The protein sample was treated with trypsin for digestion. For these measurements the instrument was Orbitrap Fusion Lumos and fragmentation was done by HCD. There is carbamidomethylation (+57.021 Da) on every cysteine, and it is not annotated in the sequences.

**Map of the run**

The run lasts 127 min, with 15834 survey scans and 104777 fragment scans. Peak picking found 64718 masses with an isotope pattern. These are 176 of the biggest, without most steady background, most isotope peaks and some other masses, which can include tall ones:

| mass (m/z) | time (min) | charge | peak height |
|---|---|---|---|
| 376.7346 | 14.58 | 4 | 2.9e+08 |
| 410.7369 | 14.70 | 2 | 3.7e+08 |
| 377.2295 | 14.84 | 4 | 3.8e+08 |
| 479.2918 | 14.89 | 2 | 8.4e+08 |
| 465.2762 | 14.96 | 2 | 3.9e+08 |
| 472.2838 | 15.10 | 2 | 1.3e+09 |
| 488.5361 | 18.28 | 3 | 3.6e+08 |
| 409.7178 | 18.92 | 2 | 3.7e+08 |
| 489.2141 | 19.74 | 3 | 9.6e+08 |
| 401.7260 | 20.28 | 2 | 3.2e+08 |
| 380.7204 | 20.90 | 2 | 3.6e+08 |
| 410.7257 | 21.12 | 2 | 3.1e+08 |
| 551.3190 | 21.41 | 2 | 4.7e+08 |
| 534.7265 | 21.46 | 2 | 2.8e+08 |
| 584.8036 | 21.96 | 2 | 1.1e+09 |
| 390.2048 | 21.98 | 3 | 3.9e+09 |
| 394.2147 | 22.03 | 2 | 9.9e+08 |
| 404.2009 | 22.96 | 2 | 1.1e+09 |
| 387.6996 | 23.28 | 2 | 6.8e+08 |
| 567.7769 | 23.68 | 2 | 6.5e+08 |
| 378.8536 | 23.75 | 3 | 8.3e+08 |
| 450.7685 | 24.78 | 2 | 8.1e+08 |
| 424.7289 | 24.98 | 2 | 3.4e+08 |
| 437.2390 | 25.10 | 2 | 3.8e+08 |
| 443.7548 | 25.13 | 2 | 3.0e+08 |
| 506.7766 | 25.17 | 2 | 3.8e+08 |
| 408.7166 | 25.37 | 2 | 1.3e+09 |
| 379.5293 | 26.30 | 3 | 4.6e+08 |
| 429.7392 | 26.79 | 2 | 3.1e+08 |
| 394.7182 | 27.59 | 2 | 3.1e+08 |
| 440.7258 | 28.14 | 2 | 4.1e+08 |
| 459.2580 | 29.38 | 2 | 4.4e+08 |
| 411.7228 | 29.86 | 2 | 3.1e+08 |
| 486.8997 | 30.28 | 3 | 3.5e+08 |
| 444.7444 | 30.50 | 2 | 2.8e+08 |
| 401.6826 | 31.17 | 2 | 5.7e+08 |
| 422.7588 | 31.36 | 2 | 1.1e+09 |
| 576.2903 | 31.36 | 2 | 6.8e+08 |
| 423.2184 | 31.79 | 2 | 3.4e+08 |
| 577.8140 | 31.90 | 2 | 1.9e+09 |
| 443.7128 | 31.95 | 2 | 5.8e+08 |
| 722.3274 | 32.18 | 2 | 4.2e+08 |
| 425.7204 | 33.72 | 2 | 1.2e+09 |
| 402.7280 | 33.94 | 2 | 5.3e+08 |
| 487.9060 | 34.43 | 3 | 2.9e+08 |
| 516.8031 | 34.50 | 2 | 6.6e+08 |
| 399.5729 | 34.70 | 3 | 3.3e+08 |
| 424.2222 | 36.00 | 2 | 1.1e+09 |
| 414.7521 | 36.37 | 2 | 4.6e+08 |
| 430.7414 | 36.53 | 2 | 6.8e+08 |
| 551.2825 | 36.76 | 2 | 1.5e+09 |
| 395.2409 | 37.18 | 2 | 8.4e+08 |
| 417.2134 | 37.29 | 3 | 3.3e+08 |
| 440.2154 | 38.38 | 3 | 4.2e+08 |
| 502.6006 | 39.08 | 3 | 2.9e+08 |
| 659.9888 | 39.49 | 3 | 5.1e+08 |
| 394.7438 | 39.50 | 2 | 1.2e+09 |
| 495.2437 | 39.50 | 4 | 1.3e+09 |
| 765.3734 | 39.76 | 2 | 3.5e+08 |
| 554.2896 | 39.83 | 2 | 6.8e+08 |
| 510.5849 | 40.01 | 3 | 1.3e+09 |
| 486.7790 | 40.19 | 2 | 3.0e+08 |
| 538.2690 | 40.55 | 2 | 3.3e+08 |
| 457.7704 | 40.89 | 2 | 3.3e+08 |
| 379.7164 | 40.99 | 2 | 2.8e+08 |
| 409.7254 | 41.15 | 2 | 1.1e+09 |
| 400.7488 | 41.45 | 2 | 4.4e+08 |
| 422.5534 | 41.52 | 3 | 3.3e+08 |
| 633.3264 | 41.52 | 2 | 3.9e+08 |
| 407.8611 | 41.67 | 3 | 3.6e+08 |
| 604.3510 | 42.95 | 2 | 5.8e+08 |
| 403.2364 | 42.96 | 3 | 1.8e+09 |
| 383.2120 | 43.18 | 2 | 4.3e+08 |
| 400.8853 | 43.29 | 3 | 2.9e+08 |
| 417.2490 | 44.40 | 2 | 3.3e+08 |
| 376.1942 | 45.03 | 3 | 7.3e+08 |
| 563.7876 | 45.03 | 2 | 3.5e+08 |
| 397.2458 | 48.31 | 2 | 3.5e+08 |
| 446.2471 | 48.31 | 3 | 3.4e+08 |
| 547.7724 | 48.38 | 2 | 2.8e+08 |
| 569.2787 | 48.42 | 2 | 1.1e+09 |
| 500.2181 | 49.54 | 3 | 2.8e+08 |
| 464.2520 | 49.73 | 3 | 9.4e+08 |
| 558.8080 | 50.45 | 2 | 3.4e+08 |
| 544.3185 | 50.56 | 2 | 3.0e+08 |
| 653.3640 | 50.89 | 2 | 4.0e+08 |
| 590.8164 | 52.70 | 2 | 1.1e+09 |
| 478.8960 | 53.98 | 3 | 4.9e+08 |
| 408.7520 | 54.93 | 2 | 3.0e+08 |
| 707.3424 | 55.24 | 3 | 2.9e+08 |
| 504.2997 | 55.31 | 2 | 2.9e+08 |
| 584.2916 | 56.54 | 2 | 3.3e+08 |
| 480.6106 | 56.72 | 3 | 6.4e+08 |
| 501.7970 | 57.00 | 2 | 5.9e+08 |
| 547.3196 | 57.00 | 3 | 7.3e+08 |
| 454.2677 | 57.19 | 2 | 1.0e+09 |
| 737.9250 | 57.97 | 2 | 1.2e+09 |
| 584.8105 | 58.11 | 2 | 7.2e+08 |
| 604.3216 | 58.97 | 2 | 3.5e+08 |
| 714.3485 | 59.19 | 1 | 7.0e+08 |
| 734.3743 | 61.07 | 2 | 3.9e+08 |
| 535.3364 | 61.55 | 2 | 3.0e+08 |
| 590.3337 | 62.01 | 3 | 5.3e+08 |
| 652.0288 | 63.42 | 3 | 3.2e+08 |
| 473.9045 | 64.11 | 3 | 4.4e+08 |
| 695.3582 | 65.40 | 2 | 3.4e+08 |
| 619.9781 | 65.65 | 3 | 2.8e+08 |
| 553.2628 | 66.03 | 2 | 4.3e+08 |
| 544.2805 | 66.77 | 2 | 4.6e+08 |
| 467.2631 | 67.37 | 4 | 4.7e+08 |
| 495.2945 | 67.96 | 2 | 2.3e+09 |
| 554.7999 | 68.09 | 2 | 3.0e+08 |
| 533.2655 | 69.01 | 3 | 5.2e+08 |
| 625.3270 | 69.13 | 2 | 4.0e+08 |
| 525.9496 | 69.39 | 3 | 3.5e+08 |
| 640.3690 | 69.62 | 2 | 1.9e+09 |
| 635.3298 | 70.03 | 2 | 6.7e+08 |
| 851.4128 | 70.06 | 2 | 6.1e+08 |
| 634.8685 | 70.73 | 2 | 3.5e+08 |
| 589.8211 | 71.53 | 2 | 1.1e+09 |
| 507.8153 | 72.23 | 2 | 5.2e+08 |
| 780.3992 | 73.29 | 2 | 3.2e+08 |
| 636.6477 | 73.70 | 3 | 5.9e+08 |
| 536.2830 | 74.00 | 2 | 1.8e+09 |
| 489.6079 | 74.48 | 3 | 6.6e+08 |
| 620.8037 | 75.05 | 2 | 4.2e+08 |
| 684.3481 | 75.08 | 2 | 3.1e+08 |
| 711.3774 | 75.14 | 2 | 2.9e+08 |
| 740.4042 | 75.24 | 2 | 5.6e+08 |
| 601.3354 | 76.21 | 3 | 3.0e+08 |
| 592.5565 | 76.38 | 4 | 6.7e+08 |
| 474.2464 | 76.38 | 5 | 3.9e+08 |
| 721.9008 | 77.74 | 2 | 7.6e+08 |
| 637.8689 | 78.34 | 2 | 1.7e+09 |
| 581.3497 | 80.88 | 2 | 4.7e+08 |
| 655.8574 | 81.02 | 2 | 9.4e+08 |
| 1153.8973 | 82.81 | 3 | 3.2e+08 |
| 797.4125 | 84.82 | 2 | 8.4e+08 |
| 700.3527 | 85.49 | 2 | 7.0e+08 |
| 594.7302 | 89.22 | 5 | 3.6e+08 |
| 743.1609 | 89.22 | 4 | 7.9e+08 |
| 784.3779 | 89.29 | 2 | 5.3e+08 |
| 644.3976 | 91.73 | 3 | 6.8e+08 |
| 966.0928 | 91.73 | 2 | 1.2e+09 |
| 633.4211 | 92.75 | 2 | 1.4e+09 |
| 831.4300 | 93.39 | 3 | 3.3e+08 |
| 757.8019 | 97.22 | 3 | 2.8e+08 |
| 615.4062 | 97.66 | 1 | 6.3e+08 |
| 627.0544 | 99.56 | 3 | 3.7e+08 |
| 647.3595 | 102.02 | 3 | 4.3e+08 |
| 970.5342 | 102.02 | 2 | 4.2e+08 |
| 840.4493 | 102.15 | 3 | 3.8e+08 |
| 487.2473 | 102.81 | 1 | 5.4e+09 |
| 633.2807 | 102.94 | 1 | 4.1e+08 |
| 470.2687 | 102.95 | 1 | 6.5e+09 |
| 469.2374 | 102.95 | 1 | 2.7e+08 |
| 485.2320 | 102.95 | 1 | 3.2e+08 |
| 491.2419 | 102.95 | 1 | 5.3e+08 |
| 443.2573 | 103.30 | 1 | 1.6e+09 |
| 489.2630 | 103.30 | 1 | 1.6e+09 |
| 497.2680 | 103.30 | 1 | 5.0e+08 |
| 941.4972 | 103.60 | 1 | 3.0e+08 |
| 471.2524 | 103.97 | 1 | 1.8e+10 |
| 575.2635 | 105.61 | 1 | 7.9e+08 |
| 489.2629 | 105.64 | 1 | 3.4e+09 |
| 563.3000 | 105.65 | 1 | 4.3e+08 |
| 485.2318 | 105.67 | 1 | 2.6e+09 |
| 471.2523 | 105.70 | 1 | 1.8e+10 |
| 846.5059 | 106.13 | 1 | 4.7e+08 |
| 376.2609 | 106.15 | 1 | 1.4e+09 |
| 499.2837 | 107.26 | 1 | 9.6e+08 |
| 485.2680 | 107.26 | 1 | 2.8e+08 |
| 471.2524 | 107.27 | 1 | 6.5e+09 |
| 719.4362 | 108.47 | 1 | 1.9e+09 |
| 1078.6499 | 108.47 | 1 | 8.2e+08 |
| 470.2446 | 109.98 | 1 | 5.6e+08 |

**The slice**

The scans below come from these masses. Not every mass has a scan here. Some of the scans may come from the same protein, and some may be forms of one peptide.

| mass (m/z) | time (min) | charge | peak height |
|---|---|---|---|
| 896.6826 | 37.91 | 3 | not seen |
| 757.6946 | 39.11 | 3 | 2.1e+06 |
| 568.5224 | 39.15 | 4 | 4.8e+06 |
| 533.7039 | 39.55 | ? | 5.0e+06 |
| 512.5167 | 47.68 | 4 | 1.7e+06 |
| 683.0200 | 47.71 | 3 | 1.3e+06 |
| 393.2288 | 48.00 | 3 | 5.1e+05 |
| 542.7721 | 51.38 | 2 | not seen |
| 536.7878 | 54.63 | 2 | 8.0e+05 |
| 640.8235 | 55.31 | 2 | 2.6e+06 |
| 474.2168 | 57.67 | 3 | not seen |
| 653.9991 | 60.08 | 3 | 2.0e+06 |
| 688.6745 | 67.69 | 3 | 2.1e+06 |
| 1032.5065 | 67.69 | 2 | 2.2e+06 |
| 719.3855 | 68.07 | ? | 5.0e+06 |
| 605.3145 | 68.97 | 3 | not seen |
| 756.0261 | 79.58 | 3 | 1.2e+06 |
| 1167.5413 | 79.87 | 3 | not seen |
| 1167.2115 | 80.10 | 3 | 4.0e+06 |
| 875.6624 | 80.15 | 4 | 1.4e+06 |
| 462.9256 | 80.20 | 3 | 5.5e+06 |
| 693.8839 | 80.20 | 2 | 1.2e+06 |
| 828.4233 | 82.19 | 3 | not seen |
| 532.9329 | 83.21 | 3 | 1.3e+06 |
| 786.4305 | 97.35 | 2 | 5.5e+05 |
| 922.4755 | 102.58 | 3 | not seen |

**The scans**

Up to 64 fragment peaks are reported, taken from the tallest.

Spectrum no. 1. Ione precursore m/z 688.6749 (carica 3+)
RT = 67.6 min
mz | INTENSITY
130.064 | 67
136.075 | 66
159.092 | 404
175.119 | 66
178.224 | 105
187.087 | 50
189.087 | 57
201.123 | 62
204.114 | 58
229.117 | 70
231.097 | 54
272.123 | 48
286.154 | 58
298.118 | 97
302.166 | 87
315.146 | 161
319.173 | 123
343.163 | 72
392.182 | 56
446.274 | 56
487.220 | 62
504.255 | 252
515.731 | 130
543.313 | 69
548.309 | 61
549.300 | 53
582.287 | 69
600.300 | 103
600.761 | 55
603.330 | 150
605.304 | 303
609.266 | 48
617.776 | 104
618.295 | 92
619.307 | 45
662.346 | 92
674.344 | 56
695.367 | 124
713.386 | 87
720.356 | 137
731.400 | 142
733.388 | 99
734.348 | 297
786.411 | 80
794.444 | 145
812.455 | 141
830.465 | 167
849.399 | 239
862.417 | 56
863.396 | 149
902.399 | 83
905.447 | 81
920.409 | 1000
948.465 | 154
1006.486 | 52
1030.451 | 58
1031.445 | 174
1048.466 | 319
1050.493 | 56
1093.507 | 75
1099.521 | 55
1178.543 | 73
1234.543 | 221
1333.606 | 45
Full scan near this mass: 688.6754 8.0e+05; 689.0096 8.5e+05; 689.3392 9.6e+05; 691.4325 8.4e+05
Peptide matches: {"TSTASGLLVWQGEETGQSGR": "99%"}
Peaks accounted for: y1 at 175.12, y3 at 319.17, y5 at 504.26, y6 at 605.30, y7 at 734.35, y8 at 863.40, y9 at 920.41, y10 at 1048.47, y11 at 1234.54, y11(2+) at 617.78, y12 at 1333.61, b2 at 189.09, b8 at 731.40, b9 at 830.47, y9-H2O at 902.40, y10-H2O at 1030.45, y10-NH3 at 1031.45, y10-H2O(2+) at 515.73, y11-NH3(2+) at 609.27, b3-H2O at 272.12, b4-H2O at 343.16, b6-H2O at 487.22, b7-H2O at 600.30, b8-H2O at 713.39, b9-H2O at 812.46, internal-ET at 231.10, internal-VW at 286.15, internal-WQ at 315.15, immonium W at 159.09

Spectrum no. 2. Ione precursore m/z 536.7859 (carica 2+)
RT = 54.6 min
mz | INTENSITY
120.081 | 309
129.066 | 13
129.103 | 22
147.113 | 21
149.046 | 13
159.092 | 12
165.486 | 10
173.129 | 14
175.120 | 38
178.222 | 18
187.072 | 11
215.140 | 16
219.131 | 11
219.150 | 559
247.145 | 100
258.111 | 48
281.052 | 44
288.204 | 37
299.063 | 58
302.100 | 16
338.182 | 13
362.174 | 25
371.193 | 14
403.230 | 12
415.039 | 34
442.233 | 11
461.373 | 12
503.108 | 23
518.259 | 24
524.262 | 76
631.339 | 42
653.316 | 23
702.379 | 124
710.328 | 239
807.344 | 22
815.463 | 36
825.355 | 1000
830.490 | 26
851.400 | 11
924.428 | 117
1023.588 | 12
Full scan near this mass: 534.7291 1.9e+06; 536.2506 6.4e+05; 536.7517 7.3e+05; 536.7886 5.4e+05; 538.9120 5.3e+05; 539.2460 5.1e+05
Peptide matches: {"AGEIAIDDIR": "90%"}
Peaks accounted for: y1 at 175.12, y2 at 288.20, y3 at 403.23, y4 at 518.26, y5 at 631.34, y6 at 702.38, y7 at 815.46, b2 at 129.07, b3 at 258.11, b4 at 371.19, b5 at 442.23
Likely interfering peptide: FVDGEWYR (2+, m/z 536.25): b2 at 247.15, y2 at 338.18, b3 at 362.17, y3 at 524.26, y5 at 710.33, y6 at 825.36, y7 at 924.43

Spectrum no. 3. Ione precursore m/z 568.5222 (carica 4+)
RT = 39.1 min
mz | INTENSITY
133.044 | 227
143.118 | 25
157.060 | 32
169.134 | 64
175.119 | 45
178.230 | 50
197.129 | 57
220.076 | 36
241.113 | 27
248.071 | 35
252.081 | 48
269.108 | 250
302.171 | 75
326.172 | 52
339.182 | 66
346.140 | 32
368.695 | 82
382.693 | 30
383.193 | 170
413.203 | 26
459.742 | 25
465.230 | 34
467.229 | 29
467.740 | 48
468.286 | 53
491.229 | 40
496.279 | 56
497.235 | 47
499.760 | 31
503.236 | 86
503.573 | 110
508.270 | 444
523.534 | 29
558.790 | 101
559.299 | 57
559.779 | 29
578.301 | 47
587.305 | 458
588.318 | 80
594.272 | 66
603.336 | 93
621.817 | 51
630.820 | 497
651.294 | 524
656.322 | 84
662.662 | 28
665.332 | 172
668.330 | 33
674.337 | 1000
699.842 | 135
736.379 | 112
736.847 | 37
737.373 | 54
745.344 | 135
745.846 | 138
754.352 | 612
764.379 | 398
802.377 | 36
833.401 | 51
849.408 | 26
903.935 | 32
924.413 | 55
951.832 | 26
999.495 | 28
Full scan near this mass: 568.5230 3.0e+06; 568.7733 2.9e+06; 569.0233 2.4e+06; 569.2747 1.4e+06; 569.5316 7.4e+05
Peptide matches: {"MHPVEGICSSGTPVTDSQGRR": "99%"}
Peaks accounted for: y1 at 175.12, y5 at 603.34, y5(2+) at 302.17, y8(2+) at 459.74, y9(2+) at 508.27, y9(3+) at 339.18, y10(2+) at 558.79, y11(2+) at 587.31, y12(2+) at 630.82, y13(2+) at 674.34, y14(2+) at 754.35, y14(3+) at 503.24, y17(2+) at 903.94, y19(3+) at 668.33, b2 at 269.11, b4 at 465.23, b5 at 594.27, b6 at 651.29, b7 at 764.38, b7(2+) at 382.69, b8 at 924.41, y7-NH3 at 802.38, y9-NH3(2+) at 499.76, y11-H2O(2+) at 578.30, y12-H2O(2+) at 621.82, y13-H2O(2+) at 665.33, y14-H2O(2+) at 745.34, y14-NH3(2+) at 745.85, a2 at 241.11, a7 at 736.38, internal-PV-CO at 169.13, internal-PV at 197.13, internal-CS-CO at 220.08, internal-CS at 248.07, internal-PVE at 326.17, internal-PVEG at 383.19, internal-PVTD at 413.20, internal-PVEGI at 496.28, immonium C(cam) at 133.04, y14(3+) M+1 at 503.57

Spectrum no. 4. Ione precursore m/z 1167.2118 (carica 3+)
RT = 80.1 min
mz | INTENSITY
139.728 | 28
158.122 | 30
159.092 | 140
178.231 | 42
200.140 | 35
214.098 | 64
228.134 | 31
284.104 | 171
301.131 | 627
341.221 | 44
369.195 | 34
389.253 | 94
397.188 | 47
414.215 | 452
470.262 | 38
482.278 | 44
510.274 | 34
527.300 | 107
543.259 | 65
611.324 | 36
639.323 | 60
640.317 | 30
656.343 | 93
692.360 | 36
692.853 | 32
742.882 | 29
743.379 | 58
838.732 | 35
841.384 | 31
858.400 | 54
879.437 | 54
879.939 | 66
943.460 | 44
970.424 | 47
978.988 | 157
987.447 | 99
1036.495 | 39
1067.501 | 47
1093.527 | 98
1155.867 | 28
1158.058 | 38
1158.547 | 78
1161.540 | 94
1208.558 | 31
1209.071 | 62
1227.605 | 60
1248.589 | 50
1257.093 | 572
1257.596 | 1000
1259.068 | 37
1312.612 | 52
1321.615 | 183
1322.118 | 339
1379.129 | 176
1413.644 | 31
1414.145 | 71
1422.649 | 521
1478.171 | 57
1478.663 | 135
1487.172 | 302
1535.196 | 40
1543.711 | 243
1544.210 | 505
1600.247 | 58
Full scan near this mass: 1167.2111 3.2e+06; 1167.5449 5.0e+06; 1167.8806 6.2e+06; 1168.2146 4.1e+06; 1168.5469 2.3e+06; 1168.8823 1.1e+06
Peptide matches: {"WNILESDEPTENDAQCLTRPYYSNVDITR": "99%"}
Peaks accounted for: y3 at 389.25, y10 at 1227.61, y11(2+) at 692.36, y12(2+) at 742.88, y14(2+) at 879.44, y15(2+) at 943.46, y16(2+) at 978.99, y17(2+) at 1036.50, y18(2+) at 1093.53, y20(2+) at 1208.56, y21(2+) at 1257.09, y22(2+) at 1321.62, y23(2+) at 1379.13, y24(2+) at 1422.65, y25(2+) at 1487.17, y26(2+) at 1543.71, y27(2+) at 1600.25, b2 at 301.13, b3 at 414.22, b4 at 527.30, b5 at 656.34, b6 at 743.38, b7 at 858.40, b8 at 987.45, y21-NH3(2+) at 1248.59, y22-H2O(2+) at 1312.61, y24-H2O(2+) at 1413.64, y24-NH3(2+) at 1414.15, y25-H2O(2+) at 1478.17, y25-NH3(2+) at 1478.66, y26-NH3(2+) at 1535.20, b2-NH3 at 284.10, b3-NH3 at 397.19, b4-NH3 at 510.27, b5-NH3 at 639.32, b7-NH3 at 841.38, b8-NH3 at 970.42, prec-NH3(3+) at 1161.54, internal-NI-CO at 200.14, internal-NI at 228.13, internal-NIL at 341.22, internal-NILE at 470.26, immonium W at 159.09, y14(2+) M+1 at 879.94, y21(2+) M+1 at 1257.60, y22(2+) M+1 at 1322.12, y26(2+) M+1 at 1544.21

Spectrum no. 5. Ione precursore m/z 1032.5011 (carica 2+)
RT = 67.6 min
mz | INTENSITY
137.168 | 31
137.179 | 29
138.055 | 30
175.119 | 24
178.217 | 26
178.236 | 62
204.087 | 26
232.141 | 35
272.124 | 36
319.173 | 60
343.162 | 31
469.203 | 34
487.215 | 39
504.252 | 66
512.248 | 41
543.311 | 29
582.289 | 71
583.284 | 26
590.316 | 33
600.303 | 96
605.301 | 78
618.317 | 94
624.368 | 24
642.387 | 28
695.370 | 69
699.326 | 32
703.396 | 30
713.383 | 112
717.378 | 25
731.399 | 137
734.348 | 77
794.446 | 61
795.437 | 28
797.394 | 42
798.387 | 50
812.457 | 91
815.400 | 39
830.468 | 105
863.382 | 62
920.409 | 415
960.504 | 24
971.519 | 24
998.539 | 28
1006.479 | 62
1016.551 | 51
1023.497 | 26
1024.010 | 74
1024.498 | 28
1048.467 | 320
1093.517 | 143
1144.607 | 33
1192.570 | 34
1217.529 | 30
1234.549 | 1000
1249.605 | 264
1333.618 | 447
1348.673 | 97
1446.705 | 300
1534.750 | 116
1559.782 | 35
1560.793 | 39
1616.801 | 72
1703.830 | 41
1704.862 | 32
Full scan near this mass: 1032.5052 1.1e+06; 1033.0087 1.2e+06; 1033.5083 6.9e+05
Same neutral mass as scan 1, in a different charge state and at about the same time. The peaks in common include that scan's y5, y6, y7, y8, y9, y10, y11 and y12.
Peptide matches: {"TSTASGLLVWQGEETGQSGR": "90%"}
Peaks accounted for: y1 at 175.12, y2 at 232.14, y3 at 319.17, y5 at 504.25, y6 at 605.30, y7 at 734.35, y8 at 863.38, y9 at 920.41, y10 at 1048.47, y11 at 1234.55, y12 at 1333.62, y13 at 1446.71, y14 at 1559.78, y15 at 1616.80, y16 at 1703.83, b7 at 618.32, b8 at 731.40, b9 at 830.47, b10 at 1016.55, b11 at 1144.61, y11-NH3 at 1217.53, b3-H2O at 272.12, b4-H2O at 343.16, b6-H2O at 487.22, b7-H2O at 600.30, b8-H2O at 713.38, b9-H2O at 812.46, b10-H2O at 998.54, a7 at 590.32, a8 at 703.40, prec-H2O(2+) at 1023.50, prec-NH3(2+) at 1024.01, y14 M+1 at 1560.79

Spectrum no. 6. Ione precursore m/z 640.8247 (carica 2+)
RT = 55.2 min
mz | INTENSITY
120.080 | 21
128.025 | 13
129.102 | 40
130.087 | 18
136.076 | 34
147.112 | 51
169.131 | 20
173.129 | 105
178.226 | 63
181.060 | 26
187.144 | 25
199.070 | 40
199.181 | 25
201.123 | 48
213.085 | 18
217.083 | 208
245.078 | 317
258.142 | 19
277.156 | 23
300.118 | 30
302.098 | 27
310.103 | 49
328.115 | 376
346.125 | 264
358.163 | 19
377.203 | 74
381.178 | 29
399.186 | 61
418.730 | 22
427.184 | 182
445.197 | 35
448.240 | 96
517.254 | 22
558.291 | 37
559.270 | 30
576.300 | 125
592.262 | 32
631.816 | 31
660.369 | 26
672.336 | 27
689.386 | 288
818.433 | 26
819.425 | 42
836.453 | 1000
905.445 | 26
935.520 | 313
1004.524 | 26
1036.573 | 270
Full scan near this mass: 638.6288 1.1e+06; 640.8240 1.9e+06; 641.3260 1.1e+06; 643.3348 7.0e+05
Peptide matches: {"DETVFLQATEK": "99%"}
Peaks accounted for: y1 at 147.11, y3 at 377.20, y4 at 448.24, y5 at 576.30, y6 at 689.39, y7 at 836.45, y7(2+) at 418.73, y8 at 935.52, y9 at 1036.57, b2 at 245.08, b3 at 346.13, b4 at 445.20, b5 at 592.26, y1-H2O at 129.10, y1-NH3 at 130.09, y2-H2O at 258.14, y5-H2O at 558.29, y5-NH3 at 559.27, y7-NH3 at 819.43, b3-H2O at 328.12, b4-H2O at 427.18, a2 at 217.08, prec-H2O(2+) at 631.82, internal-TV-CO at 173.13, internal-TV at 201.12, immonium F at 120.08

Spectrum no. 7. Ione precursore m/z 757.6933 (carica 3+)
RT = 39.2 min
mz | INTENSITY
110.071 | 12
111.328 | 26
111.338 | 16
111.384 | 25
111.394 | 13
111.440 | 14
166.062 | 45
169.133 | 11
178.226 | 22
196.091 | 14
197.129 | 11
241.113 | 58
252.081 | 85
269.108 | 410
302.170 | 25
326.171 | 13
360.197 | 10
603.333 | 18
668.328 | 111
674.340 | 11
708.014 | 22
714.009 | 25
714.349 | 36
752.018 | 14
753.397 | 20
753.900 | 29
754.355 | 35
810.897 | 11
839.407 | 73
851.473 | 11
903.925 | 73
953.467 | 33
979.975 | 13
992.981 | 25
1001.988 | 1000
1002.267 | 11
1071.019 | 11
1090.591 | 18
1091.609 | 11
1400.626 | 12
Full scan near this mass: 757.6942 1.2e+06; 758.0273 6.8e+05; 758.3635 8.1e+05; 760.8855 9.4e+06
The same neutral mass as scan 3, in a different charge state and at about the same time. Shared peaks include that scan's b2, y5, y5(2+), y13(2+), y14(2+), y17(2+) and y19(3+).
Peptide matches: {"MHPVEGICSSGTPVTDSQGRR": "90%"}
Peaks accounted for: y5 at 603.33, y5(2+) at 302.17, y13(2+) at 674.34, y14(2+) at 754.36, y15(2+) at 810.90, y16(2+) at 839.41, y17(2+) at 903.93, y18(2+) at 953.47, y19(2+) at 1001.99, y19(3+) at 668.33, b2 at 269.11, y19-H2O(2+) at 992.98, a2 at 241.11, prec-NH3(3+) at 752.02, internal-PV-CO at 169.13, internal-PV at 197.13, internal-PVE at 326.17, immonium H at 110.07

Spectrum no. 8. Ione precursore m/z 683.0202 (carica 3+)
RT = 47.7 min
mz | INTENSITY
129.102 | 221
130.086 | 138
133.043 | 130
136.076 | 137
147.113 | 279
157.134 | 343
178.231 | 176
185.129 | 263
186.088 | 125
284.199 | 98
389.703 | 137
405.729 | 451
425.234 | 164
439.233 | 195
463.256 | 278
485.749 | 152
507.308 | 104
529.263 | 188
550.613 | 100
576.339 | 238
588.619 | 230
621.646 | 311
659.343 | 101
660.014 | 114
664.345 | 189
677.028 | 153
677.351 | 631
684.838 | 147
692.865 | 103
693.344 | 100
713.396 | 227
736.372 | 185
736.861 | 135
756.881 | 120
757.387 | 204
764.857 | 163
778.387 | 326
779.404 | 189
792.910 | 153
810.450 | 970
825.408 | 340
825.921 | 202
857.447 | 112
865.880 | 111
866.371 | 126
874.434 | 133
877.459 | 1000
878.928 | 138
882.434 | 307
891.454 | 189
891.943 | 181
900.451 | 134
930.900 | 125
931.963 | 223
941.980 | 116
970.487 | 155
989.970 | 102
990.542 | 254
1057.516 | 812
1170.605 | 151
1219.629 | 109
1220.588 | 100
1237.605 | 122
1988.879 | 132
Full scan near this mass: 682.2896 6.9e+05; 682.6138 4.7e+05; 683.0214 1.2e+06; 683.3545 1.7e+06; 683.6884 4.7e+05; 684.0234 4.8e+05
Peptide matches: {"ALVNHENVISCPHLGASTK": "99%"}
Peaks accounted for: y1 at 147.11, y5 at 463.26, y6 at 576.34, y7 at 713.40, y8 at 810.45, y8(2+) at 405.73, y9 at 970.49, y9(2+) at 485.75, y10 at 1057.52, y10(2+) at 529.26, y11 at 1170.61, y14(2+) at 756.88, y15(2+) at 825.41, y16(2+) at 882.43, y17(2+) at 931.96, y17(3+) at 621.65, y18(3+) at 659.34, b2 at 185.13, b3 at 284.20, b6 at 664.35, b7 at 778.39, b7(2+) at 389.70, b8 at 877.46, b8(2+) at 439.23, b9 at 990.54, b11 at 1237.61, b13(2+) at 736.37, b14(2+) at 792.91, b17(2+) at 900.45, y1-H2O at 129.10, y1-NH3 at 130.09, b11-NH3 at 1220.59, b17-H2O(2+) at 891.45, b17-NH3(2+) at 891.94, b18-H2O(2+) at 941.98, a2 at 157.13, prec-H2O(3+) at 677.03, prec-NH3(3+) at 677.35, immonium C(cam) at 133.04, y14(2+) M+1 at 757.39

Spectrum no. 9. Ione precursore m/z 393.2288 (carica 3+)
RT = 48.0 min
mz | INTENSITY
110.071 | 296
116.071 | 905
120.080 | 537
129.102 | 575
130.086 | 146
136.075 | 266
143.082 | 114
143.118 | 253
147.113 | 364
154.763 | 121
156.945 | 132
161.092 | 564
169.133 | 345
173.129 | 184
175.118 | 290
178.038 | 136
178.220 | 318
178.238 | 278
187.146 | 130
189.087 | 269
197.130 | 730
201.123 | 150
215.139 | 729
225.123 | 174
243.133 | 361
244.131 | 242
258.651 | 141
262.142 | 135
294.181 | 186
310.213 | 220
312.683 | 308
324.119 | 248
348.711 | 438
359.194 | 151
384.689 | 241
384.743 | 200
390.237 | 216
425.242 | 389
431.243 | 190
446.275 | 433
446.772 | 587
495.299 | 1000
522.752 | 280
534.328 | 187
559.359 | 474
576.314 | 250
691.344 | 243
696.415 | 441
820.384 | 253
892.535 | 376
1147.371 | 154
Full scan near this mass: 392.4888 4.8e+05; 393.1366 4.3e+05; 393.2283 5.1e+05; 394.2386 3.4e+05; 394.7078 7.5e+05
Peptide matches: {"TSPPVHLSIAR": "99%"}
Peaks accounted for: y1 at 175.12, y4 at 446.28, y5 at 559.36, y6 at 696.42, y6(2+) at 348.71, y8 at 892.54, y8(2+) at 446.77, y9(2+) at 495.30, b2 at 189.09, a2 at 161.09, internal-PPV at 294.18, internal-PPVH at 431.24, immonium H at 110.07

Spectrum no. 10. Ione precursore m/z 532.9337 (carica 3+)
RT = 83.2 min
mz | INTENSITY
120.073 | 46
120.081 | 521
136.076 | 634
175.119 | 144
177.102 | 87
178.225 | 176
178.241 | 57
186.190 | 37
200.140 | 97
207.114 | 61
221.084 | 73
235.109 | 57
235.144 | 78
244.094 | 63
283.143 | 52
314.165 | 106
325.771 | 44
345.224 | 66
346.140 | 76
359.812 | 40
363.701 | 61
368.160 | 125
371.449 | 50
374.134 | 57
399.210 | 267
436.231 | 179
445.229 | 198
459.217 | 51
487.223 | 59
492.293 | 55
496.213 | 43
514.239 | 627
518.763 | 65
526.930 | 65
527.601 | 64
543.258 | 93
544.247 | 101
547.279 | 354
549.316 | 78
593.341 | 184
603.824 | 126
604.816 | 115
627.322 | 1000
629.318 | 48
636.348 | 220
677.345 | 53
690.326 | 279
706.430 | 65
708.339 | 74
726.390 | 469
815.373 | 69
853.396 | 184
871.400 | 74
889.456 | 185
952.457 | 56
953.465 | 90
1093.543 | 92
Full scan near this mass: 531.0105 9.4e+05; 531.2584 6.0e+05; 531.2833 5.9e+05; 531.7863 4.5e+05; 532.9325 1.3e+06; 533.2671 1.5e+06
Peptide matches: {"QDFLGFYVLDSHR": "99%"}
Peaks accounted for: y1 at 175.12, y3 at 399.21, y4 at 514.24, y5 at 627.32, y5(2+) at 314.17, y6 at 726.39, y6(2+) at 363.70, y7 at 889.46, y7(2+) at 445.23, y8(2+) at 518.76, y9 at 1093.54, y9(2+) at 547.28, y10(2+) at 603.82, y11(2+) at 677.35, b2 at 244.09, b6 at 708.34, b7 at 871.40, y7-H2O(2+) at 436.23, b3-NH3 at 374.13, b4-NH3 at 487.22, b5-H2O at 543.26, b5-NH3 at 544.25, b6-H2O at 690.33, b7-H2O at 853.40, b8-H2O at 952.46, prec-H2O(3+) at 526.93, internal-GFY at 368.16, immonium F at 120.08, immonium Y at 136.08

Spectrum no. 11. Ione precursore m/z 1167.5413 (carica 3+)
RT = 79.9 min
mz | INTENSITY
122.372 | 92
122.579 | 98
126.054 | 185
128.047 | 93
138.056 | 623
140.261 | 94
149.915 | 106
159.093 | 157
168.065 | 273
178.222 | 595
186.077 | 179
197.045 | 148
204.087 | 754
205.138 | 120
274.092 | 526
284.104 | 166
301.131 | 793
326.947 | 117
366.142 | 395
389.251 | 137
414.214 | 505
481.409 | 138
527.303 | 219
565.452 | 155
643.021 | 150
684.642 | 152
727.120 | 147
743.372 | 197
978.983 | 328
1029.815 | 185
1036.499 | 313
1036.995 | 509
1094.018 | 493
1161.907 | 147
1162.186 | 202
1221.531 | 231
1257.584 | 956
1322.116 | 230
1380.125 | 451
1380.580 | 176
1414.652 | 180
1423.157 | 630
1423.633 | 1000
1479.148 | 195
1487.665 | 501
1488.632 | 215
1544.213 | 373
Compared with scan 4, the neutral mass is about 0.99 Da heavier. The peaks in common include that scan's b2, b3, b4, b6, y3, y16(2+) and y17(2+). Moved by the same mass, divided by the ion's charge: that scan's y18(2+) to 1094.02, y21(2+) to 1257.58, y22(2+) to 1322.12, y24(2+) to 1423.16, y25(2+) to 1487.67.
Peptide matches: {"WNILESDEPTEN(deam)DAQCLTRPYYSNVDITR": "85%"}
Peaks accounted for: y3 at 389.25, y16(2+) at 978.98, y17(2+) at 1036.50, y18(2+) at 1094.02, y21(2+) at 1257.58, y22(2+) at 1322.12, y24(2+) at 1423.16, y25(2+) at 1487.67, y26(2+) at 1544.21, b2 at 301.13, b3 at 414.21, b4 at 527.30, b6 at 743.37, y24-NH3(2+) at 1414.65, y25-NH3(2+) at 1479.15, b2-NH3 at 284.10, immonium W at 159.09, y17(2+) M+1 at 1037.00

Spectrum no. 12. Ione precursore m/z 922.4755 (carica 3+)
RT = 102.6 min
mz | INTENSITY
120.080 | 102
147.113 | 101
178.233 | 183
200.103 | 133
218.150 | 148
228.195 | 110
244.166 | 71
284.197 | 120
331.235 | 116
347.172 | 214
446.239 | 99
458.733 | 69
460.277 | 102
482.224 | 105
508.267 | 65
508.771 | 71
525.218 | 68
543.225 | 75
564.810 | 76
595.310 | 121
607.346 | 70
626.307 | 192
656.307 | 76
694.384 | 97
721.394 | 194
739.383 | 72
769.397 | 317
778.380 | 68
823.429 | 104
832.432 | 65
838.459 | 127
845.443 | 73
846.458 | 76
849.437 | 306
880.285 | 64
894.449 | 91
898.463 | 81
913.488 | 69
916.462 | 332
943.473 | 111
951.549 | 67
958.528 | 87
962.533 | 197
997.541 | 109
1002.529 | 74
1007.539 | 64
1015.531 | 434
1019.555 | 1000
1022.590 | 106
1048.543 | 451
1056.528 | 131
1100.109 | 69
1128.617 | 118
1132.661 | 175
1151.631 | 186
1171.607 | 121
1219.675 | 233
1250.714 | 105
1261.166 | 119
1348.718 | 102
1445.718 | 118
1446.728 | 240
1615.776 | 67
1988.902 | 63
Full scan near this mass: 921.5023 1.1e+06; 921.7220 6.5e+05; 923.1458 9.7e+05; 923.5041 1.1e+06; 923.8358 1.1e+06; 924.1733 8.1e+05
Peptide matches: {"CGPIDILFVLDSSESIGLQNFEIAK": "99%"}
Peaks accounted for: y1 at 147.11, y2 at 218.15, y3 at 331.24, y4 at 460.28, y5 at 607.35, y6 at 721.39, y8 at 962.53, y9 at 1019.56, y11 at 1219.68, y12 at 1348.72, b5 at 543.23, b6 at 656.31, b7 at 769.40, b8 at 916.46, b9 at 1015.53, b10 at 1128.62, y9-NH3 at 1002.53, b5-H2O at 525.22, b15-H2O at 1615.78, internal-IGL at 284.20, immonium F at 120.08

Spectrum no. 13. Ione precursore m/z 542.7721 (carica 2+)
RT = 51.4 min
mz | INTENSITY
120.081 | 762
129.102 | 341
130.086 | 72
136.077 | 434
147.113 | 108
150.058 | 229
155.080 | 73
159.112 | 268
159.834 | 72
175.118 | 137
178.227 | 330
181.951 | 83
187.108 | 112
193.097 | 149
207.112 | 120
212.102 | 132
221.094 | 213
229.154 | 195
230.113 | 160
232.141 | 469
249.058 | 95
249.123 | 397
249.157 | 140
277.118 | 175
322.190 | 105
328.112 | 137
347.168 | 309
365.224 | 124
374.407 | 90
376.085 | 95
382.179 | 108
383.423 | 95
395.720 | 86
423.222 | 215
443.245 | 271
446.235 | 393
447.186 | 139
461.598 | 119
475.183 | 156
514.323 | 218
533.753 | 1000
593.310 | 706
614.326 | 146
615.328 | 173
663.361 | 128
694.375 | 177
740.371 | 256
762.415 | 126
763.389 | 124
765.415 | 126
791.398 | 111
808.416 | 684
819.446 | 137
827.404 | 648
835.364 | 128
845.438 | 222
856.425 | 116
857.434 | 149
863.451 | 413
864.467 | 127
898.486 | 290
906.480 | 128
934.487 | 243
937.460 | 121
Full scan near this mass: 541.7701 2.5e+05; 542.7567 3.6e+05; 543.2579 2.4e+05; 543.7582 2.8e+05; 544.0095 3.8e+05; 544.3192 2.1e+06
Peptide matches: {"FENSELFAK": "85%"}
Peaks accounted for: y1 at 147.11, y3 at 365.22, y6 at 694.38, y7 at 808.42, y8 at 937.46, b2 at 277.12, y1-H2O at 129.10, y1-NH3 at 130.09, y7-NH3 at 791.40, a2 at 249.12, immonium F at 120.08

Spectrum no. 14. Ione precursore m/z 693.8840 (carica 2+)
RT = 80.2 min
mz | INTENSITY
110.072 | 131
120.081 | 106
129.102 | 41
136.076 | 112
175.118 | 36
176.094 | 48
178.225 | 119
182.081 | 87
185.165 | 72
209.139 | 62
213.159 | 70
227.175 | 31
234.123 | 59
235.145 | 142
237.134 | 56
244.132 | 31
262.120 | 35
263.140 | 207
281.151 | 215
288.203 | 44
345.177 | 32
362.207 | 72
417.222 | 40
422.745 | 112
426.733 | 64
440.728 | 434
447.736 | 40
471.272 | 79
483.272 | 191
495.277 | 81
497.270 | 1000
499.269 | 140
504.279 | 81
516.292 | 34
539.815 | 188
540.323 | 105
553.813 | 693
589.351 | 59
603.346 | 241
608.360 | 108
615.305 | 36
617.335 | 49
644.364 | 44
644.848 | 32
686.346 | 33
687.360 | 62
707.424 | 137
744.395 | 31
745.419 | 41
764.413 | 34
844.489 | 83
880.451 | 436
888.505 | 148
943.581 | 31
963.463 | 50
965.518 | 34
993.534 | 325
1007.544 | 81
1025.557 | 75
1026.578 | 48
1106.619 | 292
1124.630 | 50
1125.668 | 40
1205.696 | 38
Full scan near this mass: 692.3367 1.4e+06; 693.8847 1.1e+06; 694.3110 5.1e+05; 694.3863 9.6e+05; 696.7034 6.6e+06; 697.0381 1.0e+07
Peptide matches: {"VYVHPFHLLVY": "99%"}
Peaks accounted for: y1 at 182.08, y2 at 281.15, y7 at 888.51, y8 at 1025.56, y9 at 1124.63, b2 at 263.14, b3 at 362.21, b4 at 499.27, b7 at 880.45, b7(2+) at 440.73, b8 at 993.53, b8(2+) at 497.27, b9 at 1106.62, b9(2+) at 553.81, b10 at 1205.70, b10(2+) at 603.35, a2 at 235.15, a4 at 471.27, internal-LV-CO at 185.17, internal-VH-CO at 209.14, internal-LV at 213.16, internal-LL at 227.18, internal-VH at 237.13, internal-PFHL at 495.28, internal-PFHLL at 608.36, internal-PFHLLV at 707.42, immonium H at 110.07, immonium F at 120.08, immonium Y at 136.08

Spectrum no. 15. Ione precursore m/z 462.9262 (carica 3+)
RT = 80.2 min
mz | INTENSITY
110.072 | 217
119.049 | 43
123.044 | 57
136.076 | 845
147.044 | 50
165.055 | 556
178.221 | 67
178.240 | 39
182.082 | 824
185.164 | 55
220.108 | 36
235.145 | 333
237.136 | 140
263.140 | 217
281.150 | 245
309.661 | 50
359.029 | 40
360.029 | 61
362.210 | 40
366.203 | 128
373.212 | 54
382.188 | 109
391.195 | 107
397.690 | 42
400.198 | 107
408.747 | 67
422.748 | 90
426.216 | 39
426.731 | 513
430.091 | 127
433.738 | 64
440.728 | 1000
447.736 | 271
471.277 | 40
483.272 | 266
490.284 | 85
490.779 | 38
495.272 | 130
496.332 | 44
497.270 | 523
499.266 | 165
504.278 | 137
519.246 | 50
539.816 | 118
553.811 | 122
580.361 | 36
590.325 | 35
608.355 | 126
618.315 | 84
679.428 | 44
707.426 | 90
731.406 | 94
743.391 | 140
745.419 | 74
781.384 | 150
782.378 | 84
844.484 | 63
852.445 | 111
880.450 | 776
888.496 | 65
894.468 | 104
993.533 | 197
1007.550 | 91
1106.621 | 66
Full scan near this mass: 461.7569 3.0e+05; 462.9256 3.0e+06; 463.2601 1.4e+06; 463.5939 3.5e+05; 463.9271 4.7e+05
The same neutral mass as scan 14, in a different charge state and at about the same time. The peaks in common include scan 14's b7(2+), b8, b8(2+), b9, b9(2+), y1, y2 and y7.
Peptide matches: {"VYVHPFHLLVY": "99%"}
Peaks accounted for: y1 at 182.08, y2 at 281.15, y7 at 888.50, b2 at 263.14, b3 at 362.21, b4 at 499.27, b6 at 743.39, b7 at 880.45, b7(2+) at 440.73, b8 at 993.53, b8(2+) at 497.27, b9 at 1106.62, b9(2+) at 553.81, a2 at 235.15, internal-VH at 237.14, internal-HPF at 382.19, internal-YVH at 400.20, internal-PFHL at 495.27, internal-HPFH at 519.25, internal-PFHLL at 608.36, internal-PFHLLV at 707.43, immonium H at 110.07, immonium Y at 136.08

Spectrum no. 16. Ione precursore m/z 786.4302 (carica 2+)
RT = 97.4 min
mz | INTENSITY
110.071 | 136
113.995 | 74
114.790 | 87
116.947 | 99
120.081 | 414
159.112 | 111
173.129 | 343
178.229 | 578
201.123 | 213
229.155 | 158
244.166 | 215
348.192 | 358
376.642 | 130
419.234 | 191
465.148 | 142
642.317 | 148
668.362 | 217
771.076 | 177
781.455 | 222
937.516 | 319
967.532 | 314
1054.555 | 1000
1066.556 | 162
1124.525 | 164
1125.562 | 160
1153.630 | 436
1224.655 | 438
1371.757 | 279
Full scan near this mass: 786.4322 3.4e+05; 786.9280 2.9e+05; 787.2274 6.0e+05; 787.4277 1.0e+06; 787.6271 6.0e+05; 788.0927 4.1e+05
Peptide matches: {"SIFAVSWISYLASK": "99%"}
Peaks accounted for: y6 at 668.36, y7 at 781.46, y8 at 967.53, y9 at 1054.56, y10 at 1153.63, y11 at 1224.66, y12 at 1371.76, b2 at 201.12, b3 at 348.19, b4 at 419.23, a2 at 173.13, immonium F at 120.08

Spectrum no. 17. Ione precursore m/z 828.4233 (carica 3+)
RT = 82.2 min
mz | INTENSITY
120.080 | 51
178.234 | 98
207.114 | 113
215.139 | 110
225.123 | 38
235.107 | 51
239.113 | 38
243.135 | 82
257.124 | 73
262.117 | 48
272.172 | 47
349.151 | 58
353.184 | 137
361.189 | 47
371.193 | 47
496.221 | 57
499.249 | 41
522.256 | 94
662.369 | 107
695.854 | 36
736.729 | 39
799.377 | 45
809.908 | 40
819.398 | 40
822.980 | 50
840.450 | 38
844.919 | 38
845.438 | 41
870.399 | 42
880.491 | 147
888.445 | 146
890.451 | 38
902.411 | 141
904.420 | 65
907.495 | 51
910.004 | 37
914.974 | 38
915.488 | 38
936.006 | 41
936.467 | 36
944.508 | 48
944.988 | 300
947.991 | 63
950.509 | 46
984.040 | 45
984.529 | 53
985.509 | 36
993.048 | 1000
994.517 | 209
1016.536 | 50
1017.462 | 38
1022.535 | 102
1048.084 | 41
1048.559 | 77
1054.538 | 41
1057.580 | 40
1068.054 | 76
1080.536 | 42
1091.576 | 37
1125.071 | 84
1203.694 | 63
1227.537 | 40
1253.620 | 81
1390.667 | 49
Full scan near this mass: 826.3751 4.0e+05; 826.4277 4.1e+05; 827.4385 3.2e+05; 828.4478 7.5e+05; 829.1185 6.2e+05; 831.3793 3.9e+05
Peptide matches: {"SFNFVLSANLHGGAVVANYPYDK": "99%"}
Peaks accounted for: y4 at 522.26, y6 at 799.38, y7 at 870.40, y12 at 1253.62, y13 at 1390.67, y13(2+) at 695.85, y16(2+) at 844.92, y17(2+) at 888.45, y18(2+) at 944.99, y19(2+) at 994.52, y20(2+) at 1068.05, y21(2+) at 1125.07, b2 at 235.11, b3 at 349.15, b4 at 496.22, y18-NH3(2+) at 936.47, y19-H2O(2+) at 985.51, a2 at 207.11, internal-NFV at 361.19, immonium F at 120.08

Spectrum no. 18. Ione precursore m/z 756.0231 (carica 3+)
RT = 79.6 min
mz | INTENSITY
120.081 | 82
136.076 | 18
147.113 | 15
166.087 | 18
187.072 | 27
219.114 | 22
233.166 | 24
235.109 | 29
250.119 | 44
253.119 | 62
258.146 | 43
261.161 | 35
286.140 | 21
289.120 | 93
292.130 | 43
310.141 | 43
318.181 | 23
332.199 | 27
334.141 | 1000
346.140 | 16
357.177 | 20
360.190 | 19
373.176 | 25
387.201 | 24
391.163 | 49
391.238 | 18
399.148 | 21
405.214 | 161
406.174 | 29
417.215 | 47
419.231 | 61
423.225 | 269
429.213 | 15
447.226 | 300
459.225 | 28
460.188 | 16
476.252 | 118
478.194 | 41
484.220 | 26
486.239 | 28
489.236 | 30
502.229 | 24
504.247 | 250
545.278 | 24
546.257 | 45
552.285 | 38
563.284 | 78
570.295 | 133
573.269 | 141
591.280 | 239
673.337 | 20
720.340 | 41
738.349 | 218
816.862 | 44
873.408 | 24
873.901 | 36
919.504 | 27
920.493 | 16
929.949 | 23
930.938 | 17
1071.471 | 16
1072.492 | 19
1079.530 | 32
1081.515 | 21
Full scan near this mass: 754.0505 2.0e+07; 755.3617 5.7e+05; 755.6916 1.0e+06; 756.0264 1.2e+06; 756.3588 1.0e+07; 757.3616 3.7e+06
Peptide matches: {"NYQLLFDYMNSHSQYNVK with an M+2 precursor": "60%"}
Peaks accounted for: y1 at 147.11, y13(2+) at 816.86, y14(2+) at 873.41, y15(2+) at 929.95, b3 at 406.17, y7-H2O(2+) at 429.21, b4-NH3 at 502.23, a2 at 250.12, immonium F at 120.08, immonium Y at 136.08

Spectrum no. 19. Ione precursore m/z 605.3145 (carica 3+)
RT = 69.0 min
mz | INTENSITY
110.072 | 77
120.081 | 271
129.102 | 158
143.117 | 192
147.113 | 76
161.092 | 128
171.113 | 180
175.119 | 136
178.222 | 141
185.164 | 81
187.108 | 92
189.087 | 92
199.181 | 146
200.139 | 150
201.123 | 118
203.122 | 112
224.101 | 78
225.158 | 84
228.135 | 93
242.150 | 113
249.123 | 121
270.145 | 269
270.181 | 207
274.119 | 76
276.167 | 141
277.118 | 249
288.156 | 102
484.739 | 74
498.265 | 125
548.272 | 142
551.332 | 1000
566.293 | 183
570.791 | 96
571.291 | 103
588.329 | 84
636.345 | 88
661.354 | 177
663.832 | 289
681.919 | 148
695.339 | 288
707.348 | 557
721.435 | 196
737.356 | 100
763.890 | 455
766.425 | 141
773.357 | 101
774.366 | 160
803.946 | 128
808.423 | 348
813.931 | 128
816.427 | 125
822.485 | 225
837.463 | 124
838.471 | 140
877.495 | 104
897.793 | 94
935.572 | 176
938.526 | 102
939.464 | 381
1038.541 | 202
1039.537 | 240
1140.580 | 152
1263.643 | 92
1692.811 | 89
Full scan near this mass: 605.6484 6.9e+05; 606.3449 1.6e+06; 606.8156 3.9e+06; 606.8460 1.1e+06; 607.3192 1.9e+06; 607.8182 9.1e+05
Peptide matches: {"TSVLSWSDTAHVLNQR": "99%"}
Peaks accounted for: y1 at 175.12, y6 at 766.43, y7 at 837.46, y8 at 938.53, y10 at 1140.58, y10(2+) at 570.79, y11(2+) at 663.83, y12(2+) at 707.35, y13(2+) at 763.89, b2 at 189.09, b3 at 288.16, b3-H2O at 270.15, a2 at 161.09, immonium H at 110.07, y10(2+) M+1 at 571.29

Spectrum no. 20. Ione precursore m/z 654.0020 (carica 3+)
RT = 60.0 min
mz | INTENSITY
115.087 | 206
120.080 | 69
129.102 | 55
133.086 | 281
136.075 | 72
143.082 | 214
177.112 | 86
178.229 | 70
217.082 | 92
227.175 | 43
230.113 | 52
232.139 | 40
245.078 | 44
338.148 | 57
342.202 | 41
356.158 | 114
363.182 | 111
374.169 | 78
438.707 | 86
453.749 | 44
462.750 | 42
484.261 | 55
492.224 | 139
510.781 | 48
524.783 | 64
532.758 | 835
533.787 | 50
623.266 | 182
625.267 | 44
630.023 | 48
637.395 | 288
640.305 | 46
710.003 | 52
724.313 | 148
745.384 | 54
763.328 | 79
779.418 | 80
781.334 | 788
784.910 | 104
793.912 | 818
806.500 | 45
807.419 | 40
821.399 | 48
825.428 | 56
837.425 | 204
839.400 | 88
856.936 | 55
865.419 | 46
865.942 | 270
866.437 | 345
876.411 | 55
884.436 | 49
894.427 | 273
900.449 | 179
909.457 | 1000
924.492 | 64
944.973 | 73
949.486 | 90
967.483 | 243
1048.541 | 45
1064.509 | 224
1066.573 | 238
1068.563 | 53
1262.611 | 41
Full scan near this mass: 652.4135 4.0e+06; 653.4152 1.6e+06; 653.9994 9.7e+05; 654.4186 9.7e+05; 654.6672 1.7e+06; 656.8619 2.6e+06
Peptide matches: {"AASGSPARPATVLGTMEMGR": "90%"}
Peaks accounted for: y2 at 232.14, y3 at 363.18, y4 at 492.22, y5 at 623.27, y6 at 724.31, y7 at 781.33, y8 at 894.43, y12 at 1262.61, y14(2+) at 745.38, y15(2+) at 793.91, y16(2+) at 837.43, y17(2+) at 865.94, y18(2+) at 909.46, y19(2+) at 944.97, b2 at 143.08, b3 at 230.11, b5 at 374.17, b10 at 866.44, b11 at 967.48, b12 at 1066.57, b12(2+) at 533.79, y7-H2O at 763.33, y8-H2O at 876.41, y8-H2O(2+) at 438.71, y15-H2O(2+) at 784.91, y17-H2O(2+) at 856.94, y18-H2O(2+) at 900.45, b5-H2O at 356.16, b11-H2O at 949.49, b12-H2O at 1048.54, b12-H2O(2+) at 524.78, b19-H2O(2+) at 884.44, a2 at 115.09

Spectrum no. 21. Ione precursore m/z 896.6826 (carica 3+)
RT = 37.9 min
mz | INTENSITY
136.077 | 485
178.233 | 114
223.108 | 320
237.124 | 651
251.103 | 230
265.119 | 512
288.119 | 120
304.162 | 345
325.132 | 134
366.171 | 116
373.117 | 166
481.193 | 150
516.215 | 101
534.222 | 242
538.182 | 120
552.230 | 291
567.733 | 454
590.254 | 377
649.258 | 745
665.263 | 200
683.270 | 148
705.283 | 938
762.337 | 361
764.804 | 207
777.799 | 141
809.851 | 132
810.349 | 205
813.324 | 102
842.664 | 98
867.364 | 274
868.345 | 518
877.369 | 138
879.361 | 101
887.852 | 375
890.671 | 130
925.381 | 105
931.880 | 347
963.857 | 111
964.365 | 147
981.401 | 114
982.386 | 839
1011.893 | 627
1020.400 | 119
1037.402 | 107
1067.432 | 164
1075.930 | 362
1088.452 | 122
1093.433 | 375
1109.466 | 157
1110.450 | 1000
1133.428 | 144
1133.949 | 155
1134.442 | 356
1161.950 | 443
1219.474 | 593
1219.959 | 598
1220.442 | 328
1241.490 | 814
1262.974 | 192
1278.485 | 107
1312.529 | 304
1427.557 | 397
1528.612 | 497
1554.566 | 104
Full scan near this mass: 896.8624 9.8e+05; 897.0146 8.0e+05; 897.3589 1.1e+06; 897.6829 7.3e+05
Peptide matches: {"YSDGDQCEDRPSGSPCDLPCCGR": "99%"}
Peaks accounted for: y5 at 649.26, y5(2+) at 325.13, y6 at 762.34, y7 at 877.37, y8 at 1037.40, y9 at 1134.44, y9(2+) at 567.73, y11 at 1278.49, y12(2+) at 683.27, y14(2+) at 809.85, y15(2+) at 867.36, y16(2+) at 931.88, y17(2+) at 1011.89, y18(2+) at 1075.93, y19(2+) at 1133.43, y20(2+) at 1161.95, y21(2+) at 1219.47, y22(2+) at 1262.97, b2 at 251.10, b5 at 538.18, b14 at 1554.57, b14(2+) at 777.80, b17(2+) at 963.86, b18(2+) at 1020.40, y18-NH3(2+) at 1067.43, b21-H2O(2+) at 1219.96, b21-NH3(2+) at 1220.44, a2 at 223.11, prec-H2O(3+) at 890.67, internal-PCD at 373.12, immonium Y at 136.08, y14(2+) M+1 at 810.35, b17(2+) M+1 at 964.37
Likely interfering peptide: TYTDAMQNYNGNDER (2+, m/z 896.37): b2 at 265.12, y2 at 304.16, b4 at 481.19, b5 at 552.23, y5 at 590.25, y8 at 981.40, y9 at 1109.47

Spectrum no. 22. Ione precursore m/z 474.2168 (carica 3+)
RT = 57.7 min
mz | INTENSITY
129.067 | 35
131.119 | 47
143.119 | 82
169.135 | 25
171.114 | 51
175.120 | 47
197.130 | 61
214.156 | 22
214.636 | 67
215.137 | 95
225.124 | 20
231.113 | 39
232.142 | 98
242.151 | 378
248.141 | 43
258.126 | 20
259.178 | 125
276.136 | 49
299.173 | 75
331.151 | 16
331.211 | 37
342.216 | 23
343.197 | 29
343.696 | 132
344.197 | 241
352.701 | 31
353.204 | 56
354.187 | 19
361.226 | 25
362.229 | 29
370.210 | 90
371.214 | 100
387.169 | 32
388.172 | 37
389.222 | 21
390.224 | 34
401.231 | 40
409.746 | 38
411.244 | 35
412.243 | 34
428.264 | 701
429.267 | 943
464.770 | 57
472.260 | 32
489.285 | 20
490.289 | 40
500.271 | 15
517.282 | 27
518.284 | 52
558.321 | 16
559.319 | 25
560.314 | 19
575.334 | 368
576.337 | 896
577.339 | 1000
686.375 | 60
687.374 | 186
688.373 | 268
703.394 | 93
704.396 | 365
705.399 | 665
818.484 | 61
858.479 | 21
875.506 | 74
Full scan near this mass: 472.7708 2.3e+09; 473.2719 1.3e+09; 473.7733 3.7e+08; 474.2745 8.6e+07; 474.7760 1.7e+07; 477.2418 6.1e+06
Peptide matches: no peptide assigned

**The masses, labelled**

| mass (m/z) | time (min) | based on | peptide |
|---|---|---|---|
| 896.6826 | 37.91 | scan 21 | YSDGDQCEDRPSGSPCDLPCCGR |
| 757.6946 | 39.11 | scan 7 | MHPVEGICSSGTPVTDSQGRR |
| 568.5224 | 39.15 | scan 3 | MHPVEGICSSGTPVTDSQGRR |
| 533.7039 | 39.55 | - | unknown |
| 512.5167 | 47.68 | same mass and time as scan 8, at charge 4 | ALVNHENVISCPHLGASTK |
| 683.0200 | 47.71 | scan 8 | ALVNHENVISCPHLGASTK |
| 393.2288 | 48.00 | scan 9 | TSPPVHLSIAR |
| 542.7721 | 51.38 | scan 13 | FENSELFAK |
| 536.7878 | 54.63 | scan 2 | AGEIAIDDIR |
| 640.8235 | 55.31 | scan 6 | DETVFLQATEK |
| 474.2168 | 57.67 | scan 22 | unknown |
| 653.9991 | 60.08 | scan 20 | AASGSPARPATVLGTMEMGR |
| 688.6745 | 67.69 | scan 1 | TSTASGLLVWQGEETGQSGR |
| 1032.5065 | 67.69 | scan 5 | TSTASGLLVWQGEETGQSGR |
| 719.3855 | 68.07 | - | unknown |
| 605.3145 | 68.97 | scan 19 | TSVLSWSDTAHVLNQR |
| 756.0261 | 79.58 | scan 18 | NYQLLFDYMNSHSQYNVK with an M+2 precursor (uncertain) |
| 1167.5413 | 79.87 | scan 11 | WNILESDEPTEN(deam)DAQCLTRPYYSNVDITR |
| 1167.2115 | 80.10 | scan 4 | WNILESDEPTENDAQCLTRPYYSNVDITR |
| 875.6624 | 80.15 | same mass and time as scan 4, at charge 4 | WNILESDEPTENDAQCLTRPYYSNVDITR |
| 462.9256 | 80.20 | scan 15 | VYVHPFHLLVY |
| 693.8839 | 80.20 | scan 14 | VYVHPFHLLVY |
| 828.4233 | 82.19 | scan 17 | SFNFVLSANLHGGAVVANYPYDK |
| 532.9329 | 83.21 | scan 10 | QDFLGFYVLDSHR |
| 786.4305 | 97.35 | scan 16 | SIFAVSWISYLASK |
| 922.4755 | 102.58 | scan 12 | CGPIDILFVLDSSESIGLQNFEIAK |